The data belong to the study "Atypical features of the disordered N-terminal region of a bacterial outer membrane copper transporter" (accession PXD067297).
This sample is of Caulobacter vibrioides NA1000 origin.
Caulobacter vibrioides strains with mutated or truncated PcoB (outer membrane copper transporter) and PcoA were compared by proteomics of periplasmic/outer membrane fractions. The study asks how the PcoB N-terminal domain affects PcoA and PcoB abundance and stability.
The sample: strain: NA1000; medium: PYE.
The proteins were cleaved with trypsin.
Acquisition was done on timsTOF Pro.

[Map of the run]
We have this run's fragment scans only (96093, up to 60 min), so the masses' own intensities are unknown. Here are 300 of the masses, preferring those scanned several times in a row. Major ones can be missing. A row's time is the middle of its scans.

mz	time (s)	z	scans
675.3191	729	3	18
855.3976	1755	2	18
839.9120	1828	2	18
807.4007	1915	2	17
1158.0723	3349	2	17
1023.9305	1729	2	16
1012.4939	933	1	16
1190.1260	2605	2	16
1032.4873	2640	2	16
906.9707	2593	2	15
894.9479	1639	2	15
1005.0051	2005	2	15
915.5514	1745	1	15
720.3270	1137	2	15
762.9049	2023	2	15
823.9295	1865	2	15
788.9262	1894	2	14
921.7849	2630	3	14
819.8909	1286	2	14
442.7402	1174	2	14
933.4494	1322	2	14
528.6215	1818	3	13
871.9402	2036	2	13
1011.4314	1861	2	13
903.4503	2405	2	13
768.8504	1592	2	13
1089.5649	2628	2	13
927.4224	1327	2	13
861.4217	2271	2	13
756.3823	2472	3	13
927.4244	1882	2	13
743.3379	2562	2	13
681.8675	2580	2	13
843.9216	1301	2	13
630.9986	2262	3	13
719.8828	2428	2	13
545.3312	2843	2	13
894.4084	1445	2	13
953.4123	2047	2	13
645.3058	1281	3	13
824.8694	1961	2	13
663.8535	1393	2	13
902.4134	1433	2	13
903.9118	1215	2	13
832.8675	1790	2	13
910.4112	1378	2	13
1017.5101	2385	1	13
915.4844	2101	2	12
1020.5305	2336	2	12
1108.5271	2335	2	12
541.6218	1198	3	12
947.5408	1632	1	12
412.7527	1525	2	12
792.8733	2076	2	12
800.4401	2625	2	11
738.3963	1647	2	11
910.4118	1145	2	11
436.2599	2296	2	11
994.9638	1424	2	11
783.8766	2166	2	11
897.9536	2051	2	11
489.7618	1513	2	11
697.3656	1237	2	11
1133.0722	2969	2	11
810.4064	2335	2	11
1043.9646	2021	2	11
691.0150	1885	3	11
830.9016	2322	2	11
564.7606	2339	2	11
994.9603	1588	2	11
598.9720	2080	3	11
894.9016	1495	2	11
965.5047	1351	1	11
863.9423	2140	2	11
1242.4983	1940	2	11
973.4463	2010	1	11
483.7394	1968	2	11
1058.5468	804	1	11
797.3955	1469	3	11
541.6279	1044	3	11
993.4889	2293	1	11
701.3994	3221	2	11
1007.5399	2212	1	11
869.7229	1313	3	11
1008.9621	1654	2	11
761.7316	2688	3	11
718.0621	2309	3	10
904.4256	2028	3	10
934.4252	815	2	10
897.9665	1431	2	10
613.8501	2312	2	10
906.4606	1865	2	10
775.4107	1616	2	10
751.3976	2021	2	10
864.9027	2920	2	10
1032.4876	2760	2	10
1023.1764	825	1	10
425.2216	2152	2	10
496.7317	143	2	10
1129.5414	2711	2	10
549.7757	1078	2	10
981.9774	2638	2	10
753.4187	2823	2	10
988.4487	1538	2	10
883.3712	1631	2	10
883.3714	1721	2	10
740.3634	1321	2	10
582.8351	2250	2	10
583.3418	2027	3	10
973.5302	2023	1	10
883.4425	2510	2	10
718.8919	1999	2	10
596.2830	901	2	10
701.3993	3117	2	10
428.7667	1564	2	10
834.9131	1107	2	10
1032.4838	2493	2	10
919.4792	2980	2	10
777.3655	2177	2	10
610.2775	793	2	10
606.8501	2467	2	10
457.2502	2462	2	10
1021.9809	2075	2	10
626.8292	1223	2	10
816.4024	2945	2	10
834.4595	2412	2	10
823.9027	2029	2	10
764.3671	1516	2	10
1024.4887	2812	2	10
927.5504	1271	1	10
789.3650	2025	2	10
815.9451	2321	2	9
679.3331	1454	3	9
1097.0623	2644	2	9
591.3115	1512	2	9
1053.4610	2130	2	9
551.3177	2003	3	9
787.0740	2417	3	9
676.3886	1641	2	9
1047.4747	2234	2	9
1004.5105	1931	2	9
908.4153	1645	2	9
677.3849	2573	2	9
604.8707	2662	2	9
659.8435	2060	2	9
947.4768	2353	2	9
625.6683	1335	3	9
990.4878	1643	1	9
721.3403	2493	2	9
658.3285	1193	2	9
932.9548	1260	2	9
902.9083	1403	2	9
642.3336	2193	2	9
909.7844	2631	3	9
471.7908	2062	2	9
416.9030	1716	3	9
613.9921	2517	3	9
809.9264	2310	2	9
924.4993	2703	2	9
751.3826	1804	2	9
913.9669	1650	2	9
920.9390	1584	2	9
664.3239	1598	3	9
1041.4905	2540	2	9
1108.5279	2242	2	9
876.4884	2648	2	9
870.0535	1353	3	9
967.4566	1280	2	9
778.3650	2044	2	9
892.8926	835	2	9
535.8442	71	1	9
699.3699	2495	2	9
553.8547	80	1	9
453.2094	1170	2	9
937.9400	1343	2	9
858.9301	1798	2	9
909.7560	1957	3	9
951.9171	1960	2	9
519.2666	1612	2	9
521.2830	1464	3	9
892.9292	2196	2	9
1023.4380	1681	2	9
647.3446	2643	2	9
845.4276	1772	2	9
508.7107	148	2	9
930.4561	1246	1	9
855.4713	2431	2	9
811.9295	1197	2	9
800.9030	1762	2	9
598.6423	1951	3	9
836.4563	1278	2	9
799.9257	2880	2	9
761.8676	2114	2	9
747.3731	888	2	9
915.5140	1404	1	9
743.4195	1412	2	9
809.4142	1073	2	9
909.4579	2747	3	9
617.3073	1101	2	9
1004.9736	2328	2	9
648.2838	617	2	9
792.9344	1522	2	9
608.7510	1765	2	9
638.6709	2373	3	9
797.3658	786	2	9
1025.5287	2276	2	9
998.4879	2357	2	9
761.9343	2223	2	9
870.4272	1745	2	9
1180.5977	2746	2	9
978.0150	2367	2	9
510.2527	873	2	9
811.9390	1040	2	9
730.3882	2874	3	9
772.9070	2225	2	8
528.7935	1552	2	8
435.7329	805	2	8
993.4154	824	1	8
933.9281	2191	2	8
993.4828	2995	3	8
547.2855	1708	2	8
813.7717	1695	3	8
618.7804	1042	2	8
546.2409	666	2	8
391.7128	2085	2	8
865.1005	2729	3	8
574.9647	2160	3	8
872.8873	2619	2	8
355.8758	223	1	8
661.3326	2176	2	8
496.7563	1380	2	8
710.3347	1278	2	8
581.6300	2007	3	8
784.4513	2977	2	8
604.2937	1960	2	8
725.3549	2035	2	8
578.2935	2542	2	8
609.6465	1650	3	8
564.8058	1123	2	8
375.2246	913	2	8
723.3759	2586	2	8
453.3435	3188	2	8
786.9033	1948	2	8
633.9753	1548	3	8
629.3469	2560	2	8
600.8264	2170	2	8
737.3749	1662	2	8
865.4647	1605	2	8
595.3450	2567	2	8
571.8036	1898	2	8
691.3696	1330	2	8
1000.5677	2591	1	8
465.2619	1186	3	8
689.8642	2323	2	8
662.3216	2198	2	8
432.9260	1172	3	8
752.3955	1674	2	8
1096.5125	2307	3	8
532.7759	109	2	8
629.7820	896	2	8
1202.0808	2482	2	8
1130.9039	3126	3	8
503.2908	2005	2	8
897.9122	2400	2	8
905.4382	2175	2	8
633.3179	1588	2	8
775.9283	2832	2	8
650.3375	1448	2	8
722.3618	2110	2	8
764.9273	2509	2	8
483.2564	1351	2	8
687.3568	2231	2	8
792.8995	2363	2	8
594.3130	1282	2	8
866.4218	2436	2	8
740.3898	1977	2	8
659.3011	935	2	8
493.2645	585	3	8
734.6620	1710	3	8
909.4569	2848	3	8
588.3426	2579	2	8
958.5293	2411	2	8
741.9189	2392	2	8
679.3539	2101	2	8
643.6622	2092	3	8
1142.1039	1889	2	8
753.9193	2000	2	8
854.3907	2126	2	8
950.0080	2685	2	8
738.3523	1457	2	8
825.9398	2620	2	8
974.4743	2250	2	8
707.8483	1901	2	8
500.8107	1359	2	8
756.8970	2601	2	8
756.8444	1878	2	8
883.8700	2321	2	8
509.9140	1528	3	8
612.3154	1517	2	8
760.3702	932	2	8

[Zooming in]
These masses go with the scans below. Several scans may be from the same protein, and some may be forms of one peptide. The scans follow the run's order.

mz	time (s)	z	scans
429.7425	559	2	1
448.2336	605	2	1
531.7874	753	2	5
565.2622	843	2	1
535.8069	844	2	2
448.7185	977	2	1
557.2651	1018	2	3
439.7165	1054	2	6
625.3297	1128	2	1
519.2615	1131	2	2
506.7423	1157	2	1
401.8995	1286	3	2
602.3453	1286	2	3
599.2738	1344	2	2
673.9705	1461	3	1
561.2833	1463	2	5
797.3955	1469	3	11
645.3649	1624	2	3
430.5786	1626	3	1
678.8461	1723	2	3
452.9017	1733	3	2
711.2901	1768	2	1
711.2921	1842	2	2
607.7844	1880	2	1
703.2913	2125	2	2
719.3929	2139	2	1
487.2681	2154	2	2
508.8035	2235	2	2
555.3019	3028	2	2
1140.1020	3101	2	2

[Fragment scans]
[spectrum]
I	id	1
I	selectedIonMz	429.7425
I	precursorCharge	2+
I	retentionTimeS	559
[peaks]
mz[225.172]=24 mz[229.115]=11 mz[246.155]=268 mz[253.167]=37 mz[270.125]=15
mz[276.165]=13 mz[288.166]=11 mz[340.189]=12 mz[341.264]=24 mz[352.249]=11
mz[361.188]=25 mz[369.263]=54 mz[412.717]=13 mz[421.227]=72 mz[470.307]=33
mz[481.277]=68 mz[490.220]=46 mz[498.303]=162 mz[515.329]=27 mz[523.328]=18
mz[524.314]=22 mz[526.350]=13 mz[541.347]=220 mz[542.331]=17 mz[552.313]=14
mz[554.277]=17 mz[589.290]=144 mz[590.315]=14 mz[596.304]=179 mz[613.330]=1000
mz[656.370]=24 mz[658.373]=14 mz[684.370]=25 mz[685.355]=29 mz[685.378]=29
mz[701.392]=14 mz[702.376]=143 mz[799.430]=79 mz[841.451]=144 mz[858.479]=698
Peak identities: b5 (613.330) | prec (858.479) | y2 (246.155) | b5-NH3 (596.304) | b4 (498.303) | y5 (589.290) | y6 (702.376) | prec-NH3^2 (421.227) | b4-NH3 (481.277) | b3 (369.263) | y4 (490.220) | b2-NH3 (253.167) | a4 (470.307) | y6-NH3 (685.355) | b6 (684.370) | y3 (361.188) | a3 (341.264) | a6 (656.370)
Peptide candidates:
* RIVEDAR, probability 99%

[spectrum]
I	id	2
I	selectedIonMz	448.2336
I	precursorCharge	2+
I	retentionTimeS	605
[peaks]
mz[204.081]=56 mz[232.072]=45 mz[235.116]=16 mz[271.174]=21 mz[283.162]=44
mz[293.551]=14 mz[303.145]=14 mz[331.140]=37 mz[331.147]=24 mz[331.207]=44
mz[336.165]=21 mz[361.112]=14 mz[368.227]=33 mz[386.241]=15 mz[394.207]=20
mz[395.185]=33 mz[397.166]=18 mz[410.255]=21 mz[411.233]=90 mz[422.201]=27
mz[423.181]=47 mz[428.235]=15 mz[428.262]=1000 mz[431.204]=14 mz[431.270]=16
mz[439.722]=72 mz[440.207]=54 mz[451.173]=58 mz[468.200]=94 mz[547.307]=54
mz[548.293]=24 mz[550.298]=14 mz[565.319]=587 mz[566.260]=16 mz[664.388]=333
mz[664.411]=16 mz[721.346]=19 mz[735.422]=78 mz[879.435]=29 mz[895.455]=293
Peak identities: y4 (428.262) | y5 (565.319) | y6 (664.388) | prec (895.455) | b4 (468.200) | y4-NH3 (411.233) | y7 (735.422) | prec-NH3^2 (439.722) | a2 (204.081) | a4 (440.207) | b2 (232.072) | y5^2 (283.162) | y3 (331.207) | b3 (331.140) | y5-NH3 (548.293) | b7 (721.346) | int. HP (235.116) | a3 (303.145)
Peptide candidates:
* C(+57.02)AVHPGVR, probability 99%

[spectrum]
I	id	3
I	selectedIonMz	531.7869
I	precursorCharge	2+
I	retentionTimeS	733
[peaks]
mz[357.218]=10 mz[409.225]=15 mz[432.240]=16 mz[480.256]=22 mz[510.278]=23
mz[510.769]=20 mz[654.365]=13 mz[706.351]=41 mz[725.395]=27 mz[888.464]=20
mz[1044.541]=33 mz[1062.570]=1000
Peak identities: prec (1062.570) | y6 (706.351) | b7 (725.395) | y4 (480.256) | b8 (888.464) | y3 (409.225) | b6 (654.365) | b3 (357.218)
Peptide candidates:
* TVRPEAAYR, probability 90%

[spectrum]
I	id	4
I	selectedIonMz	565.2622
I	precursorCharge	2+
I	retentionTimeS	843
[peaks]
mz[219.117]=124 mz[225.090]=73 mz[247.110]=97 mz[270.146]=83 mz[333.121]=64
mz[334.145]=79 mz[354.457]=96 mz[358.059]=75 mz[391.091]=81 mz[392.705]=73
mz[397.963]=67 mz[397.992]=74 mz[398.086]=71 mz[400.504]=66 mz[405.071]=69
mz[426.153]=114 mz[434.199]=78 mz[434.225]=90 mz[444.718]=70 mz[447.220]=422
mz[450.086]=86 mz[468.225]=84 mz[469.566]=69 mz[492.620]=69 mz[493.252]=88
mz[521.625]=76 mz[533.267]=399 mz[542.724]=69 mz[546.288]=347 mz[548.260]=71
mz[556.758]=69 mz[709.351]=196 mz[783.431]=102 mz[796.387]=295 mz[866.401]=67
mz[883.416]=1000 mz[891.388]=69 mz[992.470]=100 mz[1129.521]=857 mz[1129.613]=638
Peak identities: y8 (883.416) | prec (1129.521) | y4 (447.220) | prec-CH4SO^2 (533.267) | y5 (546.288) | y7 (796.387) | y6 (709.351) | a2 (219.117) | b2 (247.110) | b3-CH4SO (270.146) | b3 (334.145)
Peptide candidates:
* M(+15.99)VSSYVGENK, probability 99%

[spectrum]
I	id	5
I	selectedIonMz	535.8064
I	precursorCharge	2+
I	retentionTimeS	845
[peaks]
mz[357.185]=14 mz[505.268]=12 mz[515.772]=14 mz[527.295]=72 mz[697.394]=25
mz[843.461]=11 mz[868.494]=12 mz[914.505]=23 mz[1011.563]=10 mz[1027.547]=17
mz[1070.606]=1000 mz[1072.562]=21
Peak identities: prec (1070.606) | prec-NH3^2 (527.295) | b6 (697.394) | y8 (914.505) | b3 (357.185) | y7 (843.461)
Peptide candidates:
* RAEILNQAR, probability 90%

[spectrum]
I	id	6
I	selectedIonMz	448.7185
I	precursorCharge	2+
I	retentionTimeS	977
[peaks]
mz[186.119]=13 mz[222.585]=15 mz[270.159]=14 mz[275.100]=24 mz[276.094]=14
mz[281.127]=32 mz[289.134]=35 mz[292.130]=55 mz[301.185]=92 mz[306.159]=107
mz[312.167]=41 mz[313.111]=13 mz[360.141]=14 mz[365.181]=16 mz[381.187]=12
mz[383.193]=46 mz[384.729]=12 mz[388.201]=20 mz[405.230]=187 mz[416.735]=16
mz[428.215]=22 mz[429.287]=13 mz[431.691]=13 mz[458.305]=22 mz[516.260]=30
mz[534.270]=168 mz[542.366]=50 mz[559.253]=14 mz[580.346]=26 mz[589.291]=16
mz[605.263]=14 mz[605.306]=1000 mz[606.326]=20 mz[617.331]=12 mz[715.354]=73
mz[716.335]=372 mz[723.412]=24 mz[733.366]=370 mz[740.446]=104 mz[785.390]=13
Peak identities: y5 (605.306) | y6-NH3 (716.335) | y6 (733.366) | y3 (405.230) | y4 (534.270) | y2 (306.159) | y6-H2O (715.354) | b2 (292.130) | y2-NH3 (289.134) | y4-H2O (516.260) | b2-NH3 (275.100) | int. QAEV (428.215) | y3-NH3 (388.201)
Peptide candidates:
* YQAEVMR, probability 99%

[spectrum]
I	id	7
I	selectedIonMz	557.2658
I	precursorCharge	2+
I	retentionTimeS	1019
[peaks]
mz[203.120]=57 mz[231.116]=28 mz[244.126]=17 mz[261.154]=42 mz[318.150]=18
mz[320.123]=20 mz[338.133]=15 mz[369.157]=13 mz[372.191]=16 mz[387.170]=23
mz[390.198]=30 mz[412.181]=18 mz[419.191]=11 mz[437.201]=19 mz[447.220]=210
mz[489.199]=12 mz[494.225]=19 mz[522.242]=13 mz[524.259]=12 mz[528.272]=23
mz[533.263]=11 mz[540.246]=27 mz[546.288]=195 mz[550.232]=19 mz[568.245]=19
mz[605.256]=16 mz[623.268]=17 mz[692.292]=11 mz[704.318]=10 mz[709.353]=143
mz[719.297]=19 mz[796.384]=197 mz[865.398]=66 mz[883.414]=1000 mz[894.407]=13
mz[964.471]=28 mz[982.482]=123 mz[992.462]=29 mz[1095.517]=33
Compared with scan 4, the neutral mass is about 15.99 Da lighter. The peaks in common include that scan's y4, y5, y6, y7 and y8. Shifted by that mass: scan 4's b2 to 231.116, b3 to 318.150.
Peak identities: y8 (883.414) | y4 (447.220) | y7 (796.384) | y5 (546.288) | y6 (709.353) | y9 (982.482) | y8-H2O (865.398) | a2 (203.120) | y2 (261.154) | y3 (390.198) | y9-H2O (964.471) | b2 (231.116) | a5 (540.246) | b4-H2O (387.170) | y5-H2O (528.272) | int. SSY-H2O (320.123) | int. VSSY (437.201) | b5-H2O (550.232) | b5 (568.245) | b3 (318.150) | y2-NH3 (244.126) | y3-H2O (372.191) | int. SSY (338.133)
Peptide candidates:
* MVSSYVGENK, probability 99%

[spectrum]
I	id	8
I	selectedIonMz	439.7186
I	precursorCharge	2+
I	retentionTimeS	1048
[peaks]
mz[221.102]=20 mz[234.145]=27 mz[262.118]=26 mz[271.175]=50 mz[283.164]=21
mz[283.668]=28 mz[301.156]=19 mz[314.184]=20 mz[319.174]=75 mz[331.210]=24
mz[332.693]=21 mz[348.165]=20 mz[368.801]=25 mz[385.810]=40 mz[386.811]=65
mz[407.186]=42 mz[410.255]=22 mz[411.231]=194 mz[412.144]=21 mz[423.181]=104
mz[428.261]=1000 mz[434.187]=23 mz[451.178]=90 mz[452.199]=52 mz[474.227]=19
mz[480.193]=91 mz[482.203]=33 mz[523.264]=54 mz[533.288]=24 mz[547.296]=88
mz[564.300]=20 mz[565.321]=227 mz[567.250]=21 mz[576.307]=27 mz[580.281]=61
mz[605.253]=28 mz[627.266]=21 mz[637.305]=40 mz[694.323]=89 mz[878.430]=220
Compared with scan 2, the neutral mass is about 17.03 Da lighter. The peaks in common include that scan's y3, y4, y5 and y5^2. Shifted by that mass: scan 2's b4 to 451.178.
Peak identities: y4 (428.261) | y5 (565.321) | prec (878.430) | y4-NH3 (411.231) | a4 (423.181) | b4 (451.178) | b6 (605.253) | y3 (331.210) | y6^2 (332.693) | y5^2 (283.164) | y3-NH3 (314.184)
Peptide candidates:
* C(+39.99)AVHPGVR, probability 70%
* other, probability 30%

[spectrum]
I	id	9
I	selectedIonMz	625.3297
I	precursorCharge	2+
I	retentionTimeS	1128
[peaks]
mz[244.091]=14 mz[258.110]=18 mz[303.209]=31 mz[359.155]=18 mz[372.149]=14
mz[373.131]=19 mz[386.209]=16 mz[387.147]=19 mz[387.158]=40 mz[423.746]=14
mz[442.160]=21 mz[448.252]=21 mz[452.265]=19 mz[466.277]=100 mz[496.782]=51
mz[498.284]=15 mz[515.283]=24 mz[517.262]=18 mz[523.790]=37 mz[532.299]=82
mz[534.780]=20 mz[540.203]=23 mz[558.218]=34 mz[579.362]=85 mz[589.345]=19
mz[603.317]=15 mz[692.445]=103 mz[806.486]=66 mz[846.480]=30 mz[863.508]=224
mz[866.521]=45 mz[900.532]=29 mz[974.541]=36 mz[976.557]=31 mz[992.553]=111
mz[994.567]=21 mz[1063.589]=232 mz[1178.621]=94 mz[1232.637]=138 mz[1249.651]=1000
Peak identities: prec (1249.651) | y9 (1063.589) | y7 (863.508) | y8 (992.553) | y5 (692.445) | y3 (466.277) | y10 (1178.621) | y4 (579.362) | y9^2 (532.299) | y6 (806.486) | y8^2 (496.782) | y9-NH3^2 (523.790) | y8-H2O (974.541) | b6 (558.218) | y2 (303.209) | y7-NH3 (846.480) | b6-H2O (540.203) | b4 (387.147) | a4 (359.155) | b3 (258.110) | int. AEGN (372.149) | y7-NH3^2 (423.746)
Peptide candidates:
* ADAEGNLIYRK, probability 99%

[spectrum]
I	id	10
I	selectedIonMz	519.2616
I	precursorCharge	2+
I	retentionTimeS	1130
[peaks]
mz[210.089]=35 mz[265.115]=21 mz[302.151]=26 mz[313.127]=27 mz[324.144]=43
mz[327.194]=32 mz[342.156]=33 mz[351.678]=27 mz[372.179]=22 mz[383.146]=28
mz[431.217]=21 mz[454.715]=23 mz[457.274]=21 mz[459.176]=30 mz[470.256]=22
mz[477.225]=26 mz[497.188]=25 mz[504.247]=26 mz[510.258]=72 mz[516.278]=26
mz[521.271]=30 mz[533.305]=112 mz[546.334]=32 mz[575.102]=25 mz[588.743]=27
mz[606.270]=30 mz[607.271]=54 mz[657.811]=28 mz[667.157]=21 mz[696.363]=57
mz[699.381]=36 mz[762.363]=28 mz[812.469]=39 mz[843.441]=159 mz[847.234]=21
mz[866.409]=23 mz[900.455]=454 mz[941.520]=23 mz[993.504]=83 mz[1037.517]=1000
Peak identities: prec (1037.517) | y8 (900.455) | y7 (843.441) | y5 (533.305) | prec-H2O^2 (510.258) | y6 (696.363) | b3-H2O (324.144) | b3 (342.156) | b7 (762.363) | y5-NH3 (516.278)
Peptide candidates:
* HGFYGVTTR, probability 99%

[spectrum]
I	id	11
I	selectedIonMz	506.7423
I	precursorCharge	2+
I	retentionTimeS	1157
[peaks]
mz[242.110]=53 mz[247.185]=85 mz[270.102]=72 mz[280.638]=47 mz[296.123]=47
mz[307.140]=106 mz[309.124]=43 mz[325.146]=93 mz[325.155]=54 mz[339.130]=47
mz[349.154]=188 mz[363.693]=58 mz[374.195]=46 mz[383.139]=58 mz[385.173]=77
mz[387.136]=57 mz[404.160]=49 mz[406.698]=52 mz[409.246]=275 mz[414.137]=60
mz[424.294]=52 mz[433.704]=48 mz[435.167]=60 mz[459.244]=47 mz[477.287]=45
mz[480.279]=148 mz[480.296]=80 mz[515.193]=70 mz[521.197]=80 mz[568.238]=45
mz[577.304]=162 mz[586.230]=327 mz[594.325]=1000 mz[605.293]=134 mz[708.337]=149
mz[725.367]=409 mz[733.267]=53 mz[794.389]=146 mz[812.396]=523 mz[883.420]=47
Peak identities: y5 (594.325) | y7 (812.396) | y6 (725.367) | b6-H2O (586.230) | y3 (409.246) | y5-NH3 (577.304) | y6-NH3 (708.337) | y4 (480.279) | y7-H2O (794.389) | b5-H2O (515.193) | y7^2 (406.698) | int. ASMN (404.160) | y8-NH3^2 (433.704) | y8 (883.420)
Peptide candidates:
* EASMNAYVK, probability 99%

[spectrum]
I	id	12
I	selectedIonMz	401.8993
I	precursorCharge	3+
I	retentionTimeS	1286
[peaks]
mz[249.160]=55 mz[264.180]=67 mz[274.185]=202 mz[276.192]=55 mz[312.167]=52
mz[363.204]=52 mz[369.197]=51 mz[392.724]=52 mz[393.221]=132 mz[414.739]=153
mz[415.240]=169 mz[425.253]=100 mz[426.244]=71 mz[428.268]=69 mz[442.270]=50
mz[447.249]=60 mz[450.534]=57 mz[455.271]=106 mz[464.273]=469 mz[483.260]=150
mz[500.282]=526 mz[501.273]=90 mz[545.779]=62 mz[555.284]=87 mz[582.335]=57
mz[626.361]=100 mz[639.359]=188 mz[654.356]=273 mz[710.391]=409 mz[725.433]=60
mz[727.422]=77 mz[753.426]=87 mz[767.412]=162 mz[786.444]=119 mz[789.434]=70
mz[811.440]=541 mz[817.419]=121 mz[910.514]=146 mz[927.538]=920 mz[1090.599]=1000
Peak identities: y9 (1090.599) | y8 (927.538) | y7-NH3 (811.440) | y4 (500.282) | y8^2 (464.273) | y6-NH3 (710.391) | y2 (274.185) | y5-NH3 (639.359) | y7^2 (414.739) | y4-NH3 (483.260) | y8-NH3 (910.514) | y8-H2O^2 (455.271) | y6 (727.422) | int. TARP (426.244) | a2 (249.160) | b7-NH3^2 (392.724)
Peptide candidates:
* LYVTARPEVR, probability 99%

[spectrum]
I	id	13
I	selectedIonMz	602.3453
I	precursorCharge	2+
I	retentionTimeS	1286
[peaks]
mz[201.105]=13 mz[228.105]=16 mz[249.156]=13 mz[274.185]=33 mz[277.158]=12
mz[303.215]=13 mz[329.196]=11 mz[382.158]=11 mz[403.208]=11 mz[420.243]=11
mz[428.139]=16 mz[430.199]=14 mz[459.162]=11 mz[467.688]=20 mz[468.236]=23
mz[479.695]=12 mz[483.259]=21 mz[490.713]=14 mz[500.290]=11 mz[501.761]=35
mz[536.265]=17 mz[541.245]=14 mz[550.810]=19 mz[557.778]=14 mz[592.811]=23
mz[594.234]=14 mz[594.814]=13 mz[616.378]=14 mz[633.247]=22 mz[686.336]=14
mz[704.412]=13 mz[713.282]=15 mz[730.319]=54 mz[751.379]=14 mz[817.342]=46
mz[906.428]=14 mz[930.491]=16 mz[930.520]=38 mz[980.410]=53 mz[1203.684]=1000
Peak identities: prec (1203.684) | y2 (274.185) | y4-NH3 (483.259) | b8 (930.491) | a2 (249.156) | b6 (704.412) | b2 (277.158) | y4 (500.290)
Peptide candidates:
* LYVTARPEVR, probability 90%

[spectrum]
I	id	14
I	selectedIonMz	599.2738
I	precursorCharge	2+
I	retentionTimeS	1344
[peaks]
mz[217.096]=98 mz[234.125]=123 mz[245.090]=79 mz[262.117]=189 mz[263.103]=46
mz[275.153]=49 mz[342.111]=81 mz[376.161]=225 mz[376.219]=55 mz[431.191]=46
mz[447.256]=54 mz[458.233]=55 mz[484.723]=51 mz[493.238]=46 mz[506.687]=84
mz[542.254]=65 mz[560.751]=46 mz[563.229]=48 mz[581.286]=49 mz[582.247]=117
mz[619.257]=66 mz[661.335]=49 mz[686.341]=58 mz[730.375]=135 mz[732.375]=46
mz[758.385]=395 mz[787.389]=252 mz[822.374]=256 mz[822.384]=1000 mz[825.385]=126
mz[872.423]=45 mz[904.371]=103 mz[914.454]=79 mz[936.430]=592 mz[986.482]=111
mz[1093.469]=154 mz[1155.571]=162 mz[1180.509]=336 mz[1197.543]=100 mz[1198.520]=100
Peak identities: y8 (822.384) | y9 (936.430) | y8-CH4SO (758.385) | b3 (376.161) | b2 (262.117) | a2 (234.125) | prec (1197.543) | b2-NH3 (245.090) | int. PMM(+15.99)ATA (619.257) | y10^2 (542.254) | y4 (376.219) | y5 (447.256) | y7-CH4SO (661.335)
Peptide candidates:
* NFNPMM(+15.99)ATAGK, probability 50%
* NFNPM(+15.99)MATAGK, probability 45%

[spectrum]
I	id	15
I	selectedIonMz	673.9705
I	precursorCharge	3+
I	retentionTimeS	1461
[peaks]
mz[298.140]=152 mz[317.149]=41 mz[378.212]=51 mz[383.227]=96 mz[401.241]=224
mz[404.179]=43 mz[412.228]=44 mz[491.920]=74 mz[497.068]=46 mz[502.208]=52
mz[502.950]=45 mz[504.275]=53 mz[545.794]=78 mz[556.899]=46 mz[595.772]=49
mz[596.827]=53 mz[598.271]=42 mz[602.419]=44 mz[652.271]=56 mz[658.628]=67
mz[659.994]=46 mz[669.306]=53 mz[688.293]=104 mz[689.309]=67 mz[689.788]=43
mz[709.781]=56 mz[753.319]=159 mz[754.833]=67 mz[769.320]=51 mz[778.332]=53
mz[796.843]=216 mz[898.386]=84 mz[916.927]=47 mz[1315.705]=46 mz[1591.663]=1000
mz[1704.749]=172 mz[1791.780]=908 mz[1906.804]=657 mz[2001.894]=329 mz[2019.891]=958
Peak identities: y14 (1591.663) | prec (2019.891) | y16 (1791.780) | y17 (1906.804) | y15 (1704.749) | b3-H2O (298.140) | y12^2 (688.293)
Peptide candidates:
* IDSLSEGEC(+57.02)HSSDLESVR, probability 90%

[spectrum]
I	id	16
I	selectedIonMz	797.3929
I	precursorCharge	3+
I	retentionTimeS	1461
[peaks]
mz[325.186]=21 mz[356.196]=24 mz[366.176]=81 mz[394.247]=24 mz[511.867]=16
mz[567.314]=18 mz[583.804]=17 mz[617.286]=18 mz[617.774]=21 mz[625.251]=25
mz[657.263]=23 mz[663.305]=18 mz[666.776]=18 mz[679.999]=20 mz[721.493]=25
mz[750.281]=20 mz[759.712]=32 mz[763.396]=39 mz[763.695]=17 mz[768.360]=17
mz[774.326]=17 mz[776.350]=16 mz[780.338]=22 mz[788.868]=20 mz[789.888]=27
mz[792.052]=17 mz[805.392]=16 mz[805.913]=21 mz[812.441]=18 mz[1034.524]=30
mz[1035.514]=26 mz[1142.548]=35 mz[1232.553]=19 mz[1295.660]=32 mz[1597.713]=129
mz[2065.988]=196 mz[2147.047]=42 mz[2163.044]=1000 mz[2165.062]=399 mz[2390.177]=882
Peak identities: -
Peptide candidates: no peptide assigned

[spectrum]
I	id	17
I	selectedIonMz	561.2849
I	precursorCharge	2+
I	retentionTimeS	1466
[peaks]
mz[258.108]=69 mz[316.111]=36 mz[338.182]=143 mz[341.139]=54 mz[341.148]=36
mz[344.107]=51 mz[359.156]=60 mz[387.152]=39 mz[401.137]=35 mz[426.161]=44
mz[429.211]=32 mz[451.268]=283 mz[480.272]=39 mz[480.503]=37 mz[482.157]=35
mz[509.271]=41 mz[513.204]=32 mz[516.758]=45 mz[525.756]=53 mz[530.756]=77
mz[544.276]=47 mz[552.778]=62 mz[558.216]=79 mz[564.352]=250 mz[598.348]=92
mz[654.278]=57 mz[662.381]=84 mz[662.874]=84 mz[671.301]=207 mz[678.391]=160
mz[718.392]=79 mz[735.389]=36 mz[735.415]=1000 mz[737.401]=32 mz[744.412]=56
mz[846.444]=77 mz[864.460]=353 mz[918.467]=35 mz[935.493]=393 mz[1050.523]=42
Compared with scan 9, this peptide measures about 128.09 Da lighter. The peaks in common include scan 9's b3, b4 and b6. Moved by the same mass: that scan's y3 to 338.182 (y2 here), y4 to 451.268 (y3 here), y5 to 564.352 (y4 here), y6 to 678.391 (y5 here), y7 to 735.415 (y6 here).
Peak identities: y6 (735.415) | y8 (935.493) | y7 (864.460) | y3 (451.268) | y4 (564.352) | b7 (671.301) | y5 (678.391) | y2 (338.182) | b6 (558.216) | y6-NH3 (718.392) | y7-H2O (846.444) | b3 (258.108) | prec-NH3^2 (552.778) | a4 (359.156) | b7-NH3 (654.278) | y9^2 (525.756) | y9-H2O^2 (516.758) | b5-H2O (426.161) | y9 (1050.523) | b4 (387.152) | y8-NH3 (918.467)
Peptide candidates:
* ADAEGNLIYR, probability 99%

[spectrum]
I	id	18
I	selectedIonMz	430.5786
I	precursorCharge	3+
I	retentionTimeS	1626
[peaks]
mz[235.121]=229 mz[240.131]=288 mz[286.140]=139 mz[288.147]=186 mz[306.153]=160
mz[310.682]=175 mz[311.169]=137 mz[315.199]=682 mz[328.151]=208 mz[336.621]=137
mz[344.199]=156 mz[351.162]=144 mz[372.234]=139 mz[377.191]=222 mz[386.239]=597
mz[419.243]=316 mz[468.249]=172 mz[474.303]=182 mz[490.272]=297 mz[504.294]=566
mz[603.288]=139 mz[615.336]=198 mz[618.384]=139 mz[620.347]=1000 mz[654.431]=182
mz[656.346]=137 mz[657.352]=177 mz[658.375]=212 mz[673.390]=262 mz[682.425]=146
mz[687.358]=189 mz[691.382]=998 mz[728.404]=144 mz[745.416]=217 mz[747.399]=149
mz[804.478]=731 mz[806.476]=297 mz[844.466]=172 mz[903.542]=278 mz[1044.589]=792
Peak identities: y6 (620.347) | y7 (691.382) | y11-NH3 (1044.589) | y8 (804.478) | y3 (315.199) | y4 (386.239) | int. IAPH (419.243) | y9 (903.542) | int. PH (235.121) | int. APHA (377.191) | y6^2 (310.682) | b5-H2O (468.249) | b3 (286.140)
Peptide candidates:
* DIGTVIAPHAPAK, probability 99%

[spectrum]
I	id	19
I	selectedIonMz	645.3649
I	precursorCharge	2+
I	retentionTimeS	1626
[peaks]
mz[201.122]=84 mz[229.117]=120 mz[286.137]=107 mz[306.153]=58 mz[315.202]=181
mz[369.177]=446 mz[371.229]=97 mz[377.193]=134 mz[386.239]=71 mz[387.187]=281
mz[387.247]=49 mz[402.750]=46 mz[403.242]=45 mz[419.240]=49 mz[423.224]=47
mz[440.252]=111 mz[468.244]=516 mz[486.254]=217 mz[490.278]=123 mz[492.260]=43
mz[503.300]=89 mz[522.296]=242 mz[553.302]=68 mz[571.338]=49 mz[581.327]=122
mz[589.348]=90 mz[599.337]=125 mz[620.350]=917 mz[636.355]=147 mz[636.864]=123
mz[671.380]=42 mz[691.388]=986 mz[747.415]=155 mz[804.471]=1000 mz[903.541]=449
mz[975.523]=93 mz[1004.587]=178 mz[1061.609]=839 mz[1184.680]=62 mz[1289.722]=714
The same neutral mass as scan 18, in a different charge state and at about the same time. Shared peaks include scan 18's b3, y3, y4, y6, y7, y8 and y9.
Peak identities: y8 (804.471) | y7 (691.388) | y6 (620.350) | y11 (1061.609) | prec (1289.722) | b5-H2O (468.244) | y9 (903.541) | b4-H2O (369.177) | b4 (387.187) | b5 (486.254) | y3 (315.202) | y10 (1004.587) | prec-H2O^2 (636.355) | int. APHA (377.193) | b6 (599.337) | b6-H2O (581.327) | b2 (229.117) | b3 (286.137) | int. IGTV (371.229) | b10 (975.523) | a2 (201.122) | y4 (386.239) | int. APH (306.153) | int. IAPH (419.240)
Peptide candidates:
* DIGTVIAPHAPAK, probability 99%

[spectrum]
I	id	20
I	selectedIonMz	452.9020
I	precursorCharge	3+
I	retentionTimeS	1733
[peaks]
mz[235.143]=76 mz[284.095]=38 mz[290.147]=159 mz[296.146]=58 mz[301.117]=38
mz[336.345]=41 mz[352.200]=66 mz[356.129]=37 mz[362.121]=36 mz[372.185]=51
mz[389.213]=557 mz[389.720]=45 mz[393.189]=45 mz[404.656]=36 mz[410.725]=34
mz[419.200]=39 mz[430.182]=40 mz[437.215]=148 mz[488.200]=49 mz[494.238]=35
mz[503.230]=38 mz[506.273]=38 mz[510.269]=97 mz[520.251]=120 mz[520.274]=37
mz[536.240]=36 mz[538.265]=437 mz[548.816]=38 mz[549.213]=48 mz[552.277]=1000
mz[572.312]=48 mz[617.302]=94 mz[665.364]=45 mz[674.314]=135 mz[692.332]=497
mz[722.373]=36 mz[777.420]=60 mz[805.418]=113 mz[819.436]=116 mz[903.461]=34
Peak identities: y4 (552.277) | y3 (389.213) | b7 (692.332) | b5 (538.265) | y2 (290.147) | b4 (437.215) | b7-H2O (674.314) | b5-H2O (520.251) | y7 (819.436) | b8 (805.418) | a5 (510.269) | b6-H2O (617.302) | int. IHT (352.200) | a8 (777.420) | y3-NH3 (372.185) | y5 (665.364) | int. HTPG (393.189) | b4-H2O (419.200) | y9-H2O^2 (520.274) | y6 (722.373) | y8-NH3 (903.461)
Peptide candidates:
* DAIHTPGIYVDR, probability 99%

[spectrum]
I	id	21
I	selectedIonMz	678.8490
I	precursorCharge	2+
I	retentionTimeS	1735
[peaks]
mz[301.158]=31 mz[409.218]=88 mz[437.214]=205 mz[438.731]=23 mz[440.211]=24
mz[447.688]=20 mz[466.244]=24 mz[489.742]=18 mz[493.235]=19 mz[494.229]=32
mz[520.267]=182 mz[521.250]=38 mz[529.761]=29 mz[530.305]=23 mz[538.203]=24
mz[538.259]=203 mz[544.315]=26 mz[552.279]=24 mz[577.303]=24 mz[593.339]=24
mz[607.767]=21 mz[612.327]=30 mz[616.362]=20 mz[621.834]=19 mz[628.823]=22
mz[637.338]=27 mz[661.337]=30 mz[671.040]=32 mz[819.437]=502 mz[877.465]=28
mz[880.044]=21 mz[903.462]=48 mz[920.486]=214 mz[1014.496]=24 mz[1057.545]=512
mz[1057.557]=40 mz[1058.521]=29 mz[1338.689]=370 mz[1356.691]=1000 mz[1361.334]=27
The same neutral mass as scan 20, in a different charge state and at about the same time. The peaks in common include scan 20's b4, b5, y4 and y7.
Peak identities: prec (1356.691) | y9 (1057.545) | y7 (819.437) | y8 (920.486) | b4 (437.214) | b5 (538.259) | y9-H2O^2 (520.267) | a4 (409.218) | y8-NH3 (903.462) | y11-H2O^2 (612.327) | y10-NH3^2 (577.303) | y4 (552.279)
Peptide candidates:
* DAIHTPGIYVDR, probability 90%

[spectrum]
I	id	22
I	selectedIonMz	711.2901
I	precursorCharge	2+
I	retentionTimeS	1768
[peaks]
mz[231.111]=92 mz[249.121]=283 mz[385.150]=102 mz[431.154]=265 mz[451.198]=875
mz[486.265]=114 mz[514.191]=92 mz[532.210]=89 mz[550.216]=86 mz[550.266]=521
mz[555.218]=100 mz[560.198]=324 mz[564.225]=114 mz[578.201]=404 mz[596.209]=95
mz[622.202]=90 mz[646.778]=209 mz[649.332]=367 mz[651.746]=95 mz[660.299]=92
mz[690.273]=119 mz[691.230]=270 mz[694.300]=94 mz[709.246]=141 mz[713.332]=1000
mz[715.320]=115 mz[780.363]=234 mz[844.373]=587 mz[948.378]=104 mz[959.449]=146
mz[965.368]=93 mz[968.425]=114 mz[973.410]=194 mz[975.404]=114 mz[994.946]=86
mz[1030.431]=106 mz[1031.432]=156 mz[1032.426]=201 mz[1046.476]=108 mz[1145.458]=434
Peak identities: y5 (713.332) | y3 (451.198) | y6 (844.373) | y4 (550.266) | y9 (1145.458) | b5 (578.201) | y5-CH4SO (649.332) | b5-H2O (560.198) | a2 (249.121) | b6-H2O (691.230) | b4-H2O (431.154) | y10^2 (646.778) | y7 (973.410) | b6 (709.246) | y4-CH4SO (486.265) | y9-H2O^2 (564.225) | y8 (1030.431) | a5 (550.216)
Peptide candidates:
* EFDGEMYVM(+15.99)ER, probability 99%

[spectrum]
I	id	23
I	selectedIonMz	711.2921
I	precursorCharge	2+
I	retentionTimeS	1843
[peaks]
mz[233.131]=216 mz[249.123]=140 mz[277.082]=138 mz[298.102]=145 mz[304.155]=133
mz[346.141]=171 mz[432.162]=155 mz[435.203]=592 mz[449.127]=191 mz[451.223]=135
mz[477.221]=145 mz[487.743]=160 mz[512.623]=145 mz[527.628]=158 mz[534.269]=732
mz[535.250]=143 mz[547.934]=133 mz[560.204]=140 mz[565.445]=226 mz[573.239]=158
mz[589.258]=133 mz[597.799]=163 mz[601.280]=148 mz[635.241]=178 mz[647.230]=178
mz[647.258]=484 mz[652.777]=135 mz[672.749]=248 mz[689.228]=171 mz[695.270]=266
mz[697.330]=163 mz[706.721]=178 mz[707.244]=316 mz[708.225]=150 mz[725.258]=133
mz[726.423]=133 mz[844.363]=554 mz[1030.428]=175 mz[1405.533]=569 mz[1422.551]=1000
Peak identities: y4 (534.269) | y3 (435.203) | y6 (844.363) | b6-H2O (707.244) | y8 (1030.428) | y5 (697.330) | y9^2 (573.239) | a2 (249.123) | b5-H2O (560.204) | y2 (304.155) | b6 (725.258)
Peptide candidates:
* EFDGEM(+15.99)YVMER, probability 99%

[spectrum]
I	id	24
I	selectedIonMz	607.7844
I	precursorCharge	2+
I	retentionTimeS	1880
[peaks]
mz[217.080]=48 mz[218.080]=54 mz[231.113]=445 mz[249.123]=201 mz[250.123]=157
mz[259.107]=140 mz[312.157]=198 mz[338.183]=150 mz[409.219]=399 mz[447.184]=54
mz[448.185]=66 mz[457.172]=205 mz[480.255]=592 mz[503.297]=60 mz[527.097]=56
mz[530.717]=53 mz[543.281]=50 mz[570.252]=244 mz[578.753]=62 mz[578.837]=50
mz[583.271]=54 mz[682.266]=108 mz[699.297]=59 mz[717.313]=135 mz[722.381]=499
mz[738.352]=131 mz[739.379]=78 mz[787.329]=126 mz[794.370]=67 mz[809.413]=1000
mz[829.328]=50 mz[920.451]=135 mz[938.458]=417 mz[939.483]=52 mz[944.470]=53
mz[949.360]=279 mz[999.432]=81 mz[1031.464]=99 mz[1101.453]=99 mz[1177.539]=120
Peak identities: y7 (809.413) | y4 (480.255) | y6 (722.381) | y8 (938.458) | y3 (409.219) | a2 (249.123) | y2 (338.183) | b2-H2O (259.107) | b6-H2O (717.313) | y8-H2O (920.451) | int. ES (217.080)
Peptide candidates:
* EFESLEAAYR, probability 99%

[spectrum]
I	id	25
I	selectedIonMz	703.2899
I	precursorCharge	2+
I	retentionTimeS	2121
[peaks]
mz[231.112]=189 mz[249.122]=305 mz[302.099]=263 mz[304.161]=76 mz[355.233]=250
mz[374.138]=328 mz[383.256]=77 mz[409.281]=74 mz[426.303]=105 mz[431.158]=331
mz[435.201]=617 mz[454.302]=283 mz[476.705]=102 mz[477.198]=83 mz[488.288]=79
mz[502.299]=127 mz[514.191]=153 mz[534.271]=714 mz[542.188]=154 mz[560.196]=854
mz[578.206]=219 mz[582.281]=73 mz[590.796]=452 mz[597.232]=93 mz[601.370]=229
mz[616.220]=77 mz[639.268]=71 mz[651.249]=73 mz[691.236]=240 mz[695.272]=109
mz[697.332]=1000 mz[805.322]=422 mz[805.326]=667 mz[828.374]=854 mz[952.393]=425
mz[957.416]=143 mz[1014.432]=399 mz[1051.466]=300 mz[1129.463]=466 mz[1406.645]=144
Relative to scan 22, the neutral mass is about 16.00 Da lighter. The peaks in common include that scan's b5. Moved by the same mass: scan 22's y3 to 435.201, y4 to 534.271, y5 to 697.332, y6 to 828.374, y7 to 957.416.
Peak identities: y5 (697.332) | b5-H2O (560.196) | y6 (828.374) | y4 (534.271) | y3 (435.201) | y9 (1129.463) | y8 (1014.432) | b4-H2O (431.158) | b3-H2O (374.138) | a2 (249.122) | int. DGE (302.099) | b6-H2O (691.236) | b5 (578.206) | y7 (957.416) | y2 (304.161)
Peptide candidates:
* EFDGEMYVMER, probability 99%
Probably mixed in: AAVIVFPGSNC(+57.02)DR, charge 2, m/z 703.35; its peaks: b4 (355.233) | b5 (454.302) | b6 (601.370) | y5 (651.249) | y7 (805.322) | y8 (952.393) | y9 (1051.466)

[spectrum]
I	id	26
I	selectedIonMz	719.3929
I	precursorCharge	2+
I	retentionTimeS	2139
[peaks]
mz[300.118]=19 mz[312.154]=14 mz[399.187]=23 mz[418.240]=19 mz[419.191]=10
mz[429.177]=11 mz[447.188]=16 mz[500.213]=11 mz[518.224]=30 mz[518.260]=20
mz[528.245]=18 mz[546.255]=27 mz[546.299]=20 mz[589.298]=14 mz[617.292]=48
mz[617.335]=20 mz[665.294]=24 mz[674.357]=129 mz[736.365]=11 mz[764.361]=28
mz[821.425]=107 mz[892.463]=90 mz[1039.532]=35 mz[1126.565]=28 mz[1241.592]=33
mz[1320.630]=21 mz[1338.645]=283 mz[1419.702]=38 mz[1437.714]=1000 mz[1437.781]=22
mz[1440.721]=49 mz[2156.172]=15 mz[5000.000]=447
Peak identities: -
Peptide candidates: unidentified
A peptide near this m/z would explain some peaks: VPDSFAFGAQSVGR, charge 2, m/z 719.36; its peaks: b3 (312.154) | b4 (399.187) | y4 (418.240) | b5 (546.255) | y5 (546.299) | b6 (617.292) | y6 (617.335) | y7 (674.357) | b7 (764.361) | y8 (821.425) | y9 (892.463) | y10 (1039.532) | y11 (1126.565) | y12 (1241.592) | y13 (1338.645)

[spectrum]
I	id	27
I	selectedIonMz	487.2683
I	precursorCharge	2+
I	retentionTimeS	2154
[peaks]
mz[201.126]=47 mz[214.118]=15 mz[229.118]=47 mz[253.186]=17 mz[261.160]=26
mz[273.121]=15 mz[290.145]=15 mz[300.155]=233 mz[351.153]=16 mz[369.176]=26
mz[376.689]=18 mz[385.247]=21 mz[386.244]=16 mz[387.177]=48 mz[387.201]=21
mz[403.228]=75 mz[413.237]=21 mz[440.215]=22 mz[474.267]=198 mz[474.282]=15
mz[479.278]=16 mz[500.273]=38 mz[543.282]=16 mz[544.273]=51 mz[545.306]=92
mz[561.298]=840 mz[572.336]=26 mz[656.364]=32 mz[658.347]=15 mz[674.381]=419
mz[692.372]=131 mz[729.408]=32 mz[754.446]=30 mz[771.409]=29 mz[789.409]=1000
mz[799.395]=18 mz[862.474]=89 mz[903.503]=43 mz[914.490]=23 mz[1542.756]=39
Peak identities: y7 (789.409) | y5 (561.298) | y6 (674.381) | b3 (300.155) | y4 (474.267) | y3 (403.228) | y5-NH3 (544.273) | int. LD (229.118) | b5 (500.273) | b4 (413.237) | y5-H2O (543.282) | y2 (290.145) | y2-NH3 (273.121)
Peptide candidates:
* ALDLSALDR, probability 99%

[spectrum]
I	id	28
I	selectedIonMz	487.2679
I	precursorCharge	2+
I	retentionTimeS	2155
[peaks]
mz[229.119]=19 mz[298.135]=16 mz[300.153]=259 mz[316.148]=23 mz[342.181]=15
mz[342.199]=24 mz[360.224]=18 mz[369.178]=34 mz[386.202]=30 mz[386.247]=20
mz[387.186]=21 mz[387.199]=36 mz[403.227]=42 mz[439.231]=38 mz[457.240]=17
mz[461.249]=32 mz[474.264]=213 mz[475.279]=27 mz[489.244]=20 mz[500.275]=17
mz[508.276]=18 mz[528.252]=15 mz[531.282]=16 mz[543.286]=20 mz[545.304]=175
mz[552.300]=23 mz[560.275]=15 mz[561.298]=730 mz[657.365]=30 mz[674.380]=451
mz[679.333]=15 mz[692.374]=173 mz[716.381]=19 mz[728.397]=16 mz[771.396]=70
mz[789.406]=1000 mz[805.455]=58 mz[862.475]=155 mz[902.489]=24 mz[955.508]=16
Same precursor as scan 27 and at about the same time. Shared peaks include that scan's b3, y3, y4, y5, y6 and y7.
Peak identities: y7 (789.406) | y5 (561.298) | y6 (674.380) | b3 (300.153) | y4 (474.264) | y7-H2O (771.396) | y3 (403.227) | y3-NH3 (386.202) | int. LDL (342.199) | y8 (902.489) | int. DLS (316.148) | int. DLSA (387.186) | y5-H2O (543.286) | int. LD (229.119) | y4-NH3 (457.240)
Peptide candidates:
* ALDLSALDR, probability 99%

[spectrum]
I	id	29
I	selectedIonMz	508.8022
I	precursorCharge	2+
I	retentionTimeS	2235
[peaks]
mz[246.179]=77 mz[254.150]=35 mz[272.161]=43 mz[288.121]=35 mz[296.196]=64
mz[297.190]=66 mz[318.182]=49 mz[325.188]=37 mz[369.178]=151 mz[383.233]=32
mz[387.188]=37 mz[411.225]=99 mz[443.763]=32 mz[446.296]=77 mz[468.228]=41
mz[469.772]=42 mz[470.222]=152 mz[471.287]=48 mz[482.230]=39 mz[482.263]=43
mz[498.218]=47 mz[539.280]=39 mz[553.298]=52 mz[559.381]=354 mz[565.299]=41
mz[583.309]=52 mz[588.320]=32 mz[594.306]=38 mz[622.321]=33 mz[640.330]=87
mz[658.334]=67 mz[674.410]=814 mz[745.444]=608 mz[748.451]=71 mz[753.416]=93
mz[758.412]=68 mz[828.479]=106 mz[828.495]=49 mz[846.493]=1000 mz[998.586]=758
Peak identities: y8 (846.493) | y6 (674.410) | y7 (745.444) | y5 (559.381) | y8-H2O (828.479) | b8-H2O (753.416) | b7-H2O (640.330) | y2 (246.179) | y4 (446.296) | b7 (658.334) | b6-H2O (553.298) | y9-H2O^2 (471.287) | b3 (272.161) | b4-H2O (325.188) | int. ADLS (387.188) | b3-H2O (254.150) | int. TAD (288.121)
Peptide candidates:
* GLTADLSIVK, probability 99%

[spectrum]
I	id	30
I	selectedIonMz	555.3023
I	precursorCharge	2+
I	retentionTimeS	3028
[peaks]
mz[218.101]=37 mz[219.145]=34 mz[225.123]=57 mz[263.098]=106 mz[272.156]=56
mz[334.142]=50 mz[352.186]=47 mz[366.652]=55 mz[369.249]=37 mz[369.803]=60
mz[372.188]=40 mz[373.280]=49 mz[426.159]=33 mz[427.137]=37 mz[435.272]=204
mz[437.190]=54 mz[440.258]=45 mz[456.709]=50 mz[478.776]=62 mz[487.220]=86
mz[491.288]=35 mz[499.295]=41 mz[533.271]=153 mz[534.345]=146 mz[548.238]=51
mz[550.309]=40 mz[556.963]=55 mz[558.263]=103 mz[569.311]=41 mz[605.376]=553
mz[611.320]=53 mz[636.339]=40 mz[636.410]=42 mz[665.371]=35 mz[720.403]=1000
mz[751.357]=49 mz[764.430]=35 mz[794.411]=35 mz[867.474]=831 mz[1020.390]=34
Peak identities: y6 (720.403) | y7 (867.474) | y5 (605.376) | y3 (435.272) | y4 (534.345) | b5-H2O (558.263) | b4-H2O (487.220) | b2-H2O (225.123) | int. FDA (334.142) | b3-H2O (372.188)
Peptide candidates:
* ELFDAVFLR, probability 99%

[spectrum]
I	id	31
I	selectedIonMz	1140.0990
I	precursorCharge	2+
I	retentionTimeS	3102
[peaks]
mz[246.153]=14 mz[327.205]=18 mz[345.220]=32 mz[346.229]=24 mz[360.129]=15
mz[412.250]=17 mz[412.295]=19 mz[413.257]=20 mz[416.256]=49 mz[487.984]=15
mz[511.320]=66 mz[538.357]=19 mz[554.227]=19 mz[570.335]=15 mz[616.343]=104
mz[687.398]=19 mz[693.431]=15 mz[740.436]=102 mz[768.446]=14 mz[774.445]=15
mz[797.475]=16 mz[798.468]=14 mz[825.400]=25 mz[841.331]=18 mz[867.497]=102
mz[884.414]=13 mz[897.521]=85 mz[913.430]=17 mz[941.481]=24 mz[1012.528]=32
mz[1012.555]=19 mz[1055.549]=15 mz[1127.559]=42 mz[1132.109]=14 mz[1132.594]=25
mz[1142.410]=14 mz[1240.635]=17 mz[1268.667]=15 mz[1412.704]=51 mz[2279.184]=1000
Peak identities: prec (2279.184) | y6 (616.343) | b10 (867.497) | y9 (897.521) | b6 (511.320) | y14 (1412.704) | y4 (416.256) | y11 (1127.559) | y3 (345.220) | y19^2 (941.481) | y10 (1012.555) | b4 (327.205) | y12 (1240.635) | y2 (246.153)
Peptide candidates:
* AVGVAILDGAGDLDDPIAAEAVAR, probability 99%

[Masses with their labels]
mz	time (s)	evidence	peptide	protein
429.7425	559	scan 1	RIVEDAR	cmk
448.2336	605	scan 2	C(+57.02)AVHPGVR	cmk
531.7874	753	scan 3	TVRPEAAYR	TetR-family transcriptional regulator (A0A0H3C524)
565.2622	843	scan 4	M(+15.99)VSSYVGENK	Succinyl-CoA:3-ketoacid-coenzyme A transferase subunit A (A0A0H3C5D7)
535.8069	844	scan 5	RAEILNQAR	TetR-family transcriptional regulator (A0A0H3C524)
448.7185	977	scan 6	YQAEVMR	pth
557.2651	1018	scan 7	MVSSYVGENK	Succinyl-CoA:3-ketoacid-coenzyme A transferase subunit A (A0A0H3C5D7)
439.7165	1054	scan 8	C(+39.99)AVHPGVR (uncertain)	cmk, if the peptide is right
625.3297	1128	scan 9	ADAEGNLIYRK	Succinyl-CoA:3-ketoacid-coenzyme A transferase subunit A (A0A0H3C5D7)
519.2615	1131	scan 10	HGFYGVTTR	TetR-family transcriptional regulator (A0A0H3C524)
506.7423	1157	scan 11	EASMNAYVK	TetR-family transcriptional regulator (A0A0H3C524)
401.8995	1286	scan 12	LYVTARPEVR	cmk
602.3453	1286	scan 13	LYVTARPEVR	cmk
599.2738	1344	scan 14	NFNPMM(+15.99)ATAGK (site uncertain)	Succinyl-CoA:3-ketoacid-coenzyme A transferase subunit A (A0A0H3C5D7)
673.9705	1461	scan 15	IDSLSEGEC(+57.02)HSSDLESVR	TetR-family transcriptional regulator (A0A0H3C524)
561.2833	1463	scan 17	ADAEGNLIYR	Succinyl-CoA:3-ketoacid-coenzyme A transferase subunit A (A0A0H3C5D7)
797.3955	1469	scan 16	unknown	-
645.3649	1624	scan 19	DIGTVIAPHAPAK	cmk
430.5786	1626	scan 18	DIGTVIAPHAPAK	cmk
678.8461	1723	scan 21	DAIHTPGIYVDR	Succinyl-CoA:3-ketoacid-coenzyme A transferase subunit A (A0A0H3C5D7)
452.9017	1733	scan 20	DAIHTPGIYVDR	Succinyl-CoA:3-ketoacid-coenzyme A transferase subunit A (A0A0H3C5D7)
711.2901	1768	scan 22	EFDGEMYVM(+15.99)ER	Succinyl-CoA:3-ketoacid-coenzyme A transferase subunit A (A0A0H3C5D7)
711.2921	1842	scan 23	EFDGEM(+15.99)YVMER	Succinyl-CoA:3-ketoacid-coenzyme A transferase subunit A (A0A0H3C5D7)
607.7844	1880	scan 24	EFESLEAAYR	histidine kinase (A0A0H3CAU7)
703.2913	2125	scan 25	EFDGEMYVMER	Succinyl-CoA:3-ketoacid-coenzyme A transferase subunit A (A0A0H3C5D7)
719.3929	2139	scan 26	unknown	-
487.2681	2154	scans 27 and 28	ALDLSALDR	cmk
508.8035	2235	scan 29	GLTADLSIVK	Succinyl-CoA:3-ketoacid-coenzyme A transferase subunit A (A0A0H3C5D7)
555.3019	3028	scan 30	ELFDAVFLR	TetR-family transcriptional regulator (A0A0H3C524)
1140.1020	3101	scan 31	AVGVAILDGAGDLDDPIAAEAVAR	cmk

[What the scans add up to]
- Scans 1, 2, 12, 13, 18, 19, 27, 28 and 31: 6 peptides of Cytidylate kinase (cmk, B8H6A7). These scans cover residues 39-71, 86-93, 116-138 and 202-208 of its 213 residues. Scan 8 may belong here too.
- Scans 3, 5, 10, 11, 15 and 30: 6 peptides of TetR-family transcriptional regulator (CCNA_00337, A0A0H3C524). These scans cover residues 39-47, 69-95, 163-171 and 194-211 of its 236 residues.
- Scans 4, 7, 9, 14, 17, 20, 21, 22, 23, 25 and 29: 7 peptides of Succinyl-CoA:3-ketoacid-coenzyme A transferase subunit A (CCNA_00206, A0A0H3C5D7). These scans cover residues 75-84, 137-157, 161-171, 175-185 and 203-214 of its 236 residues.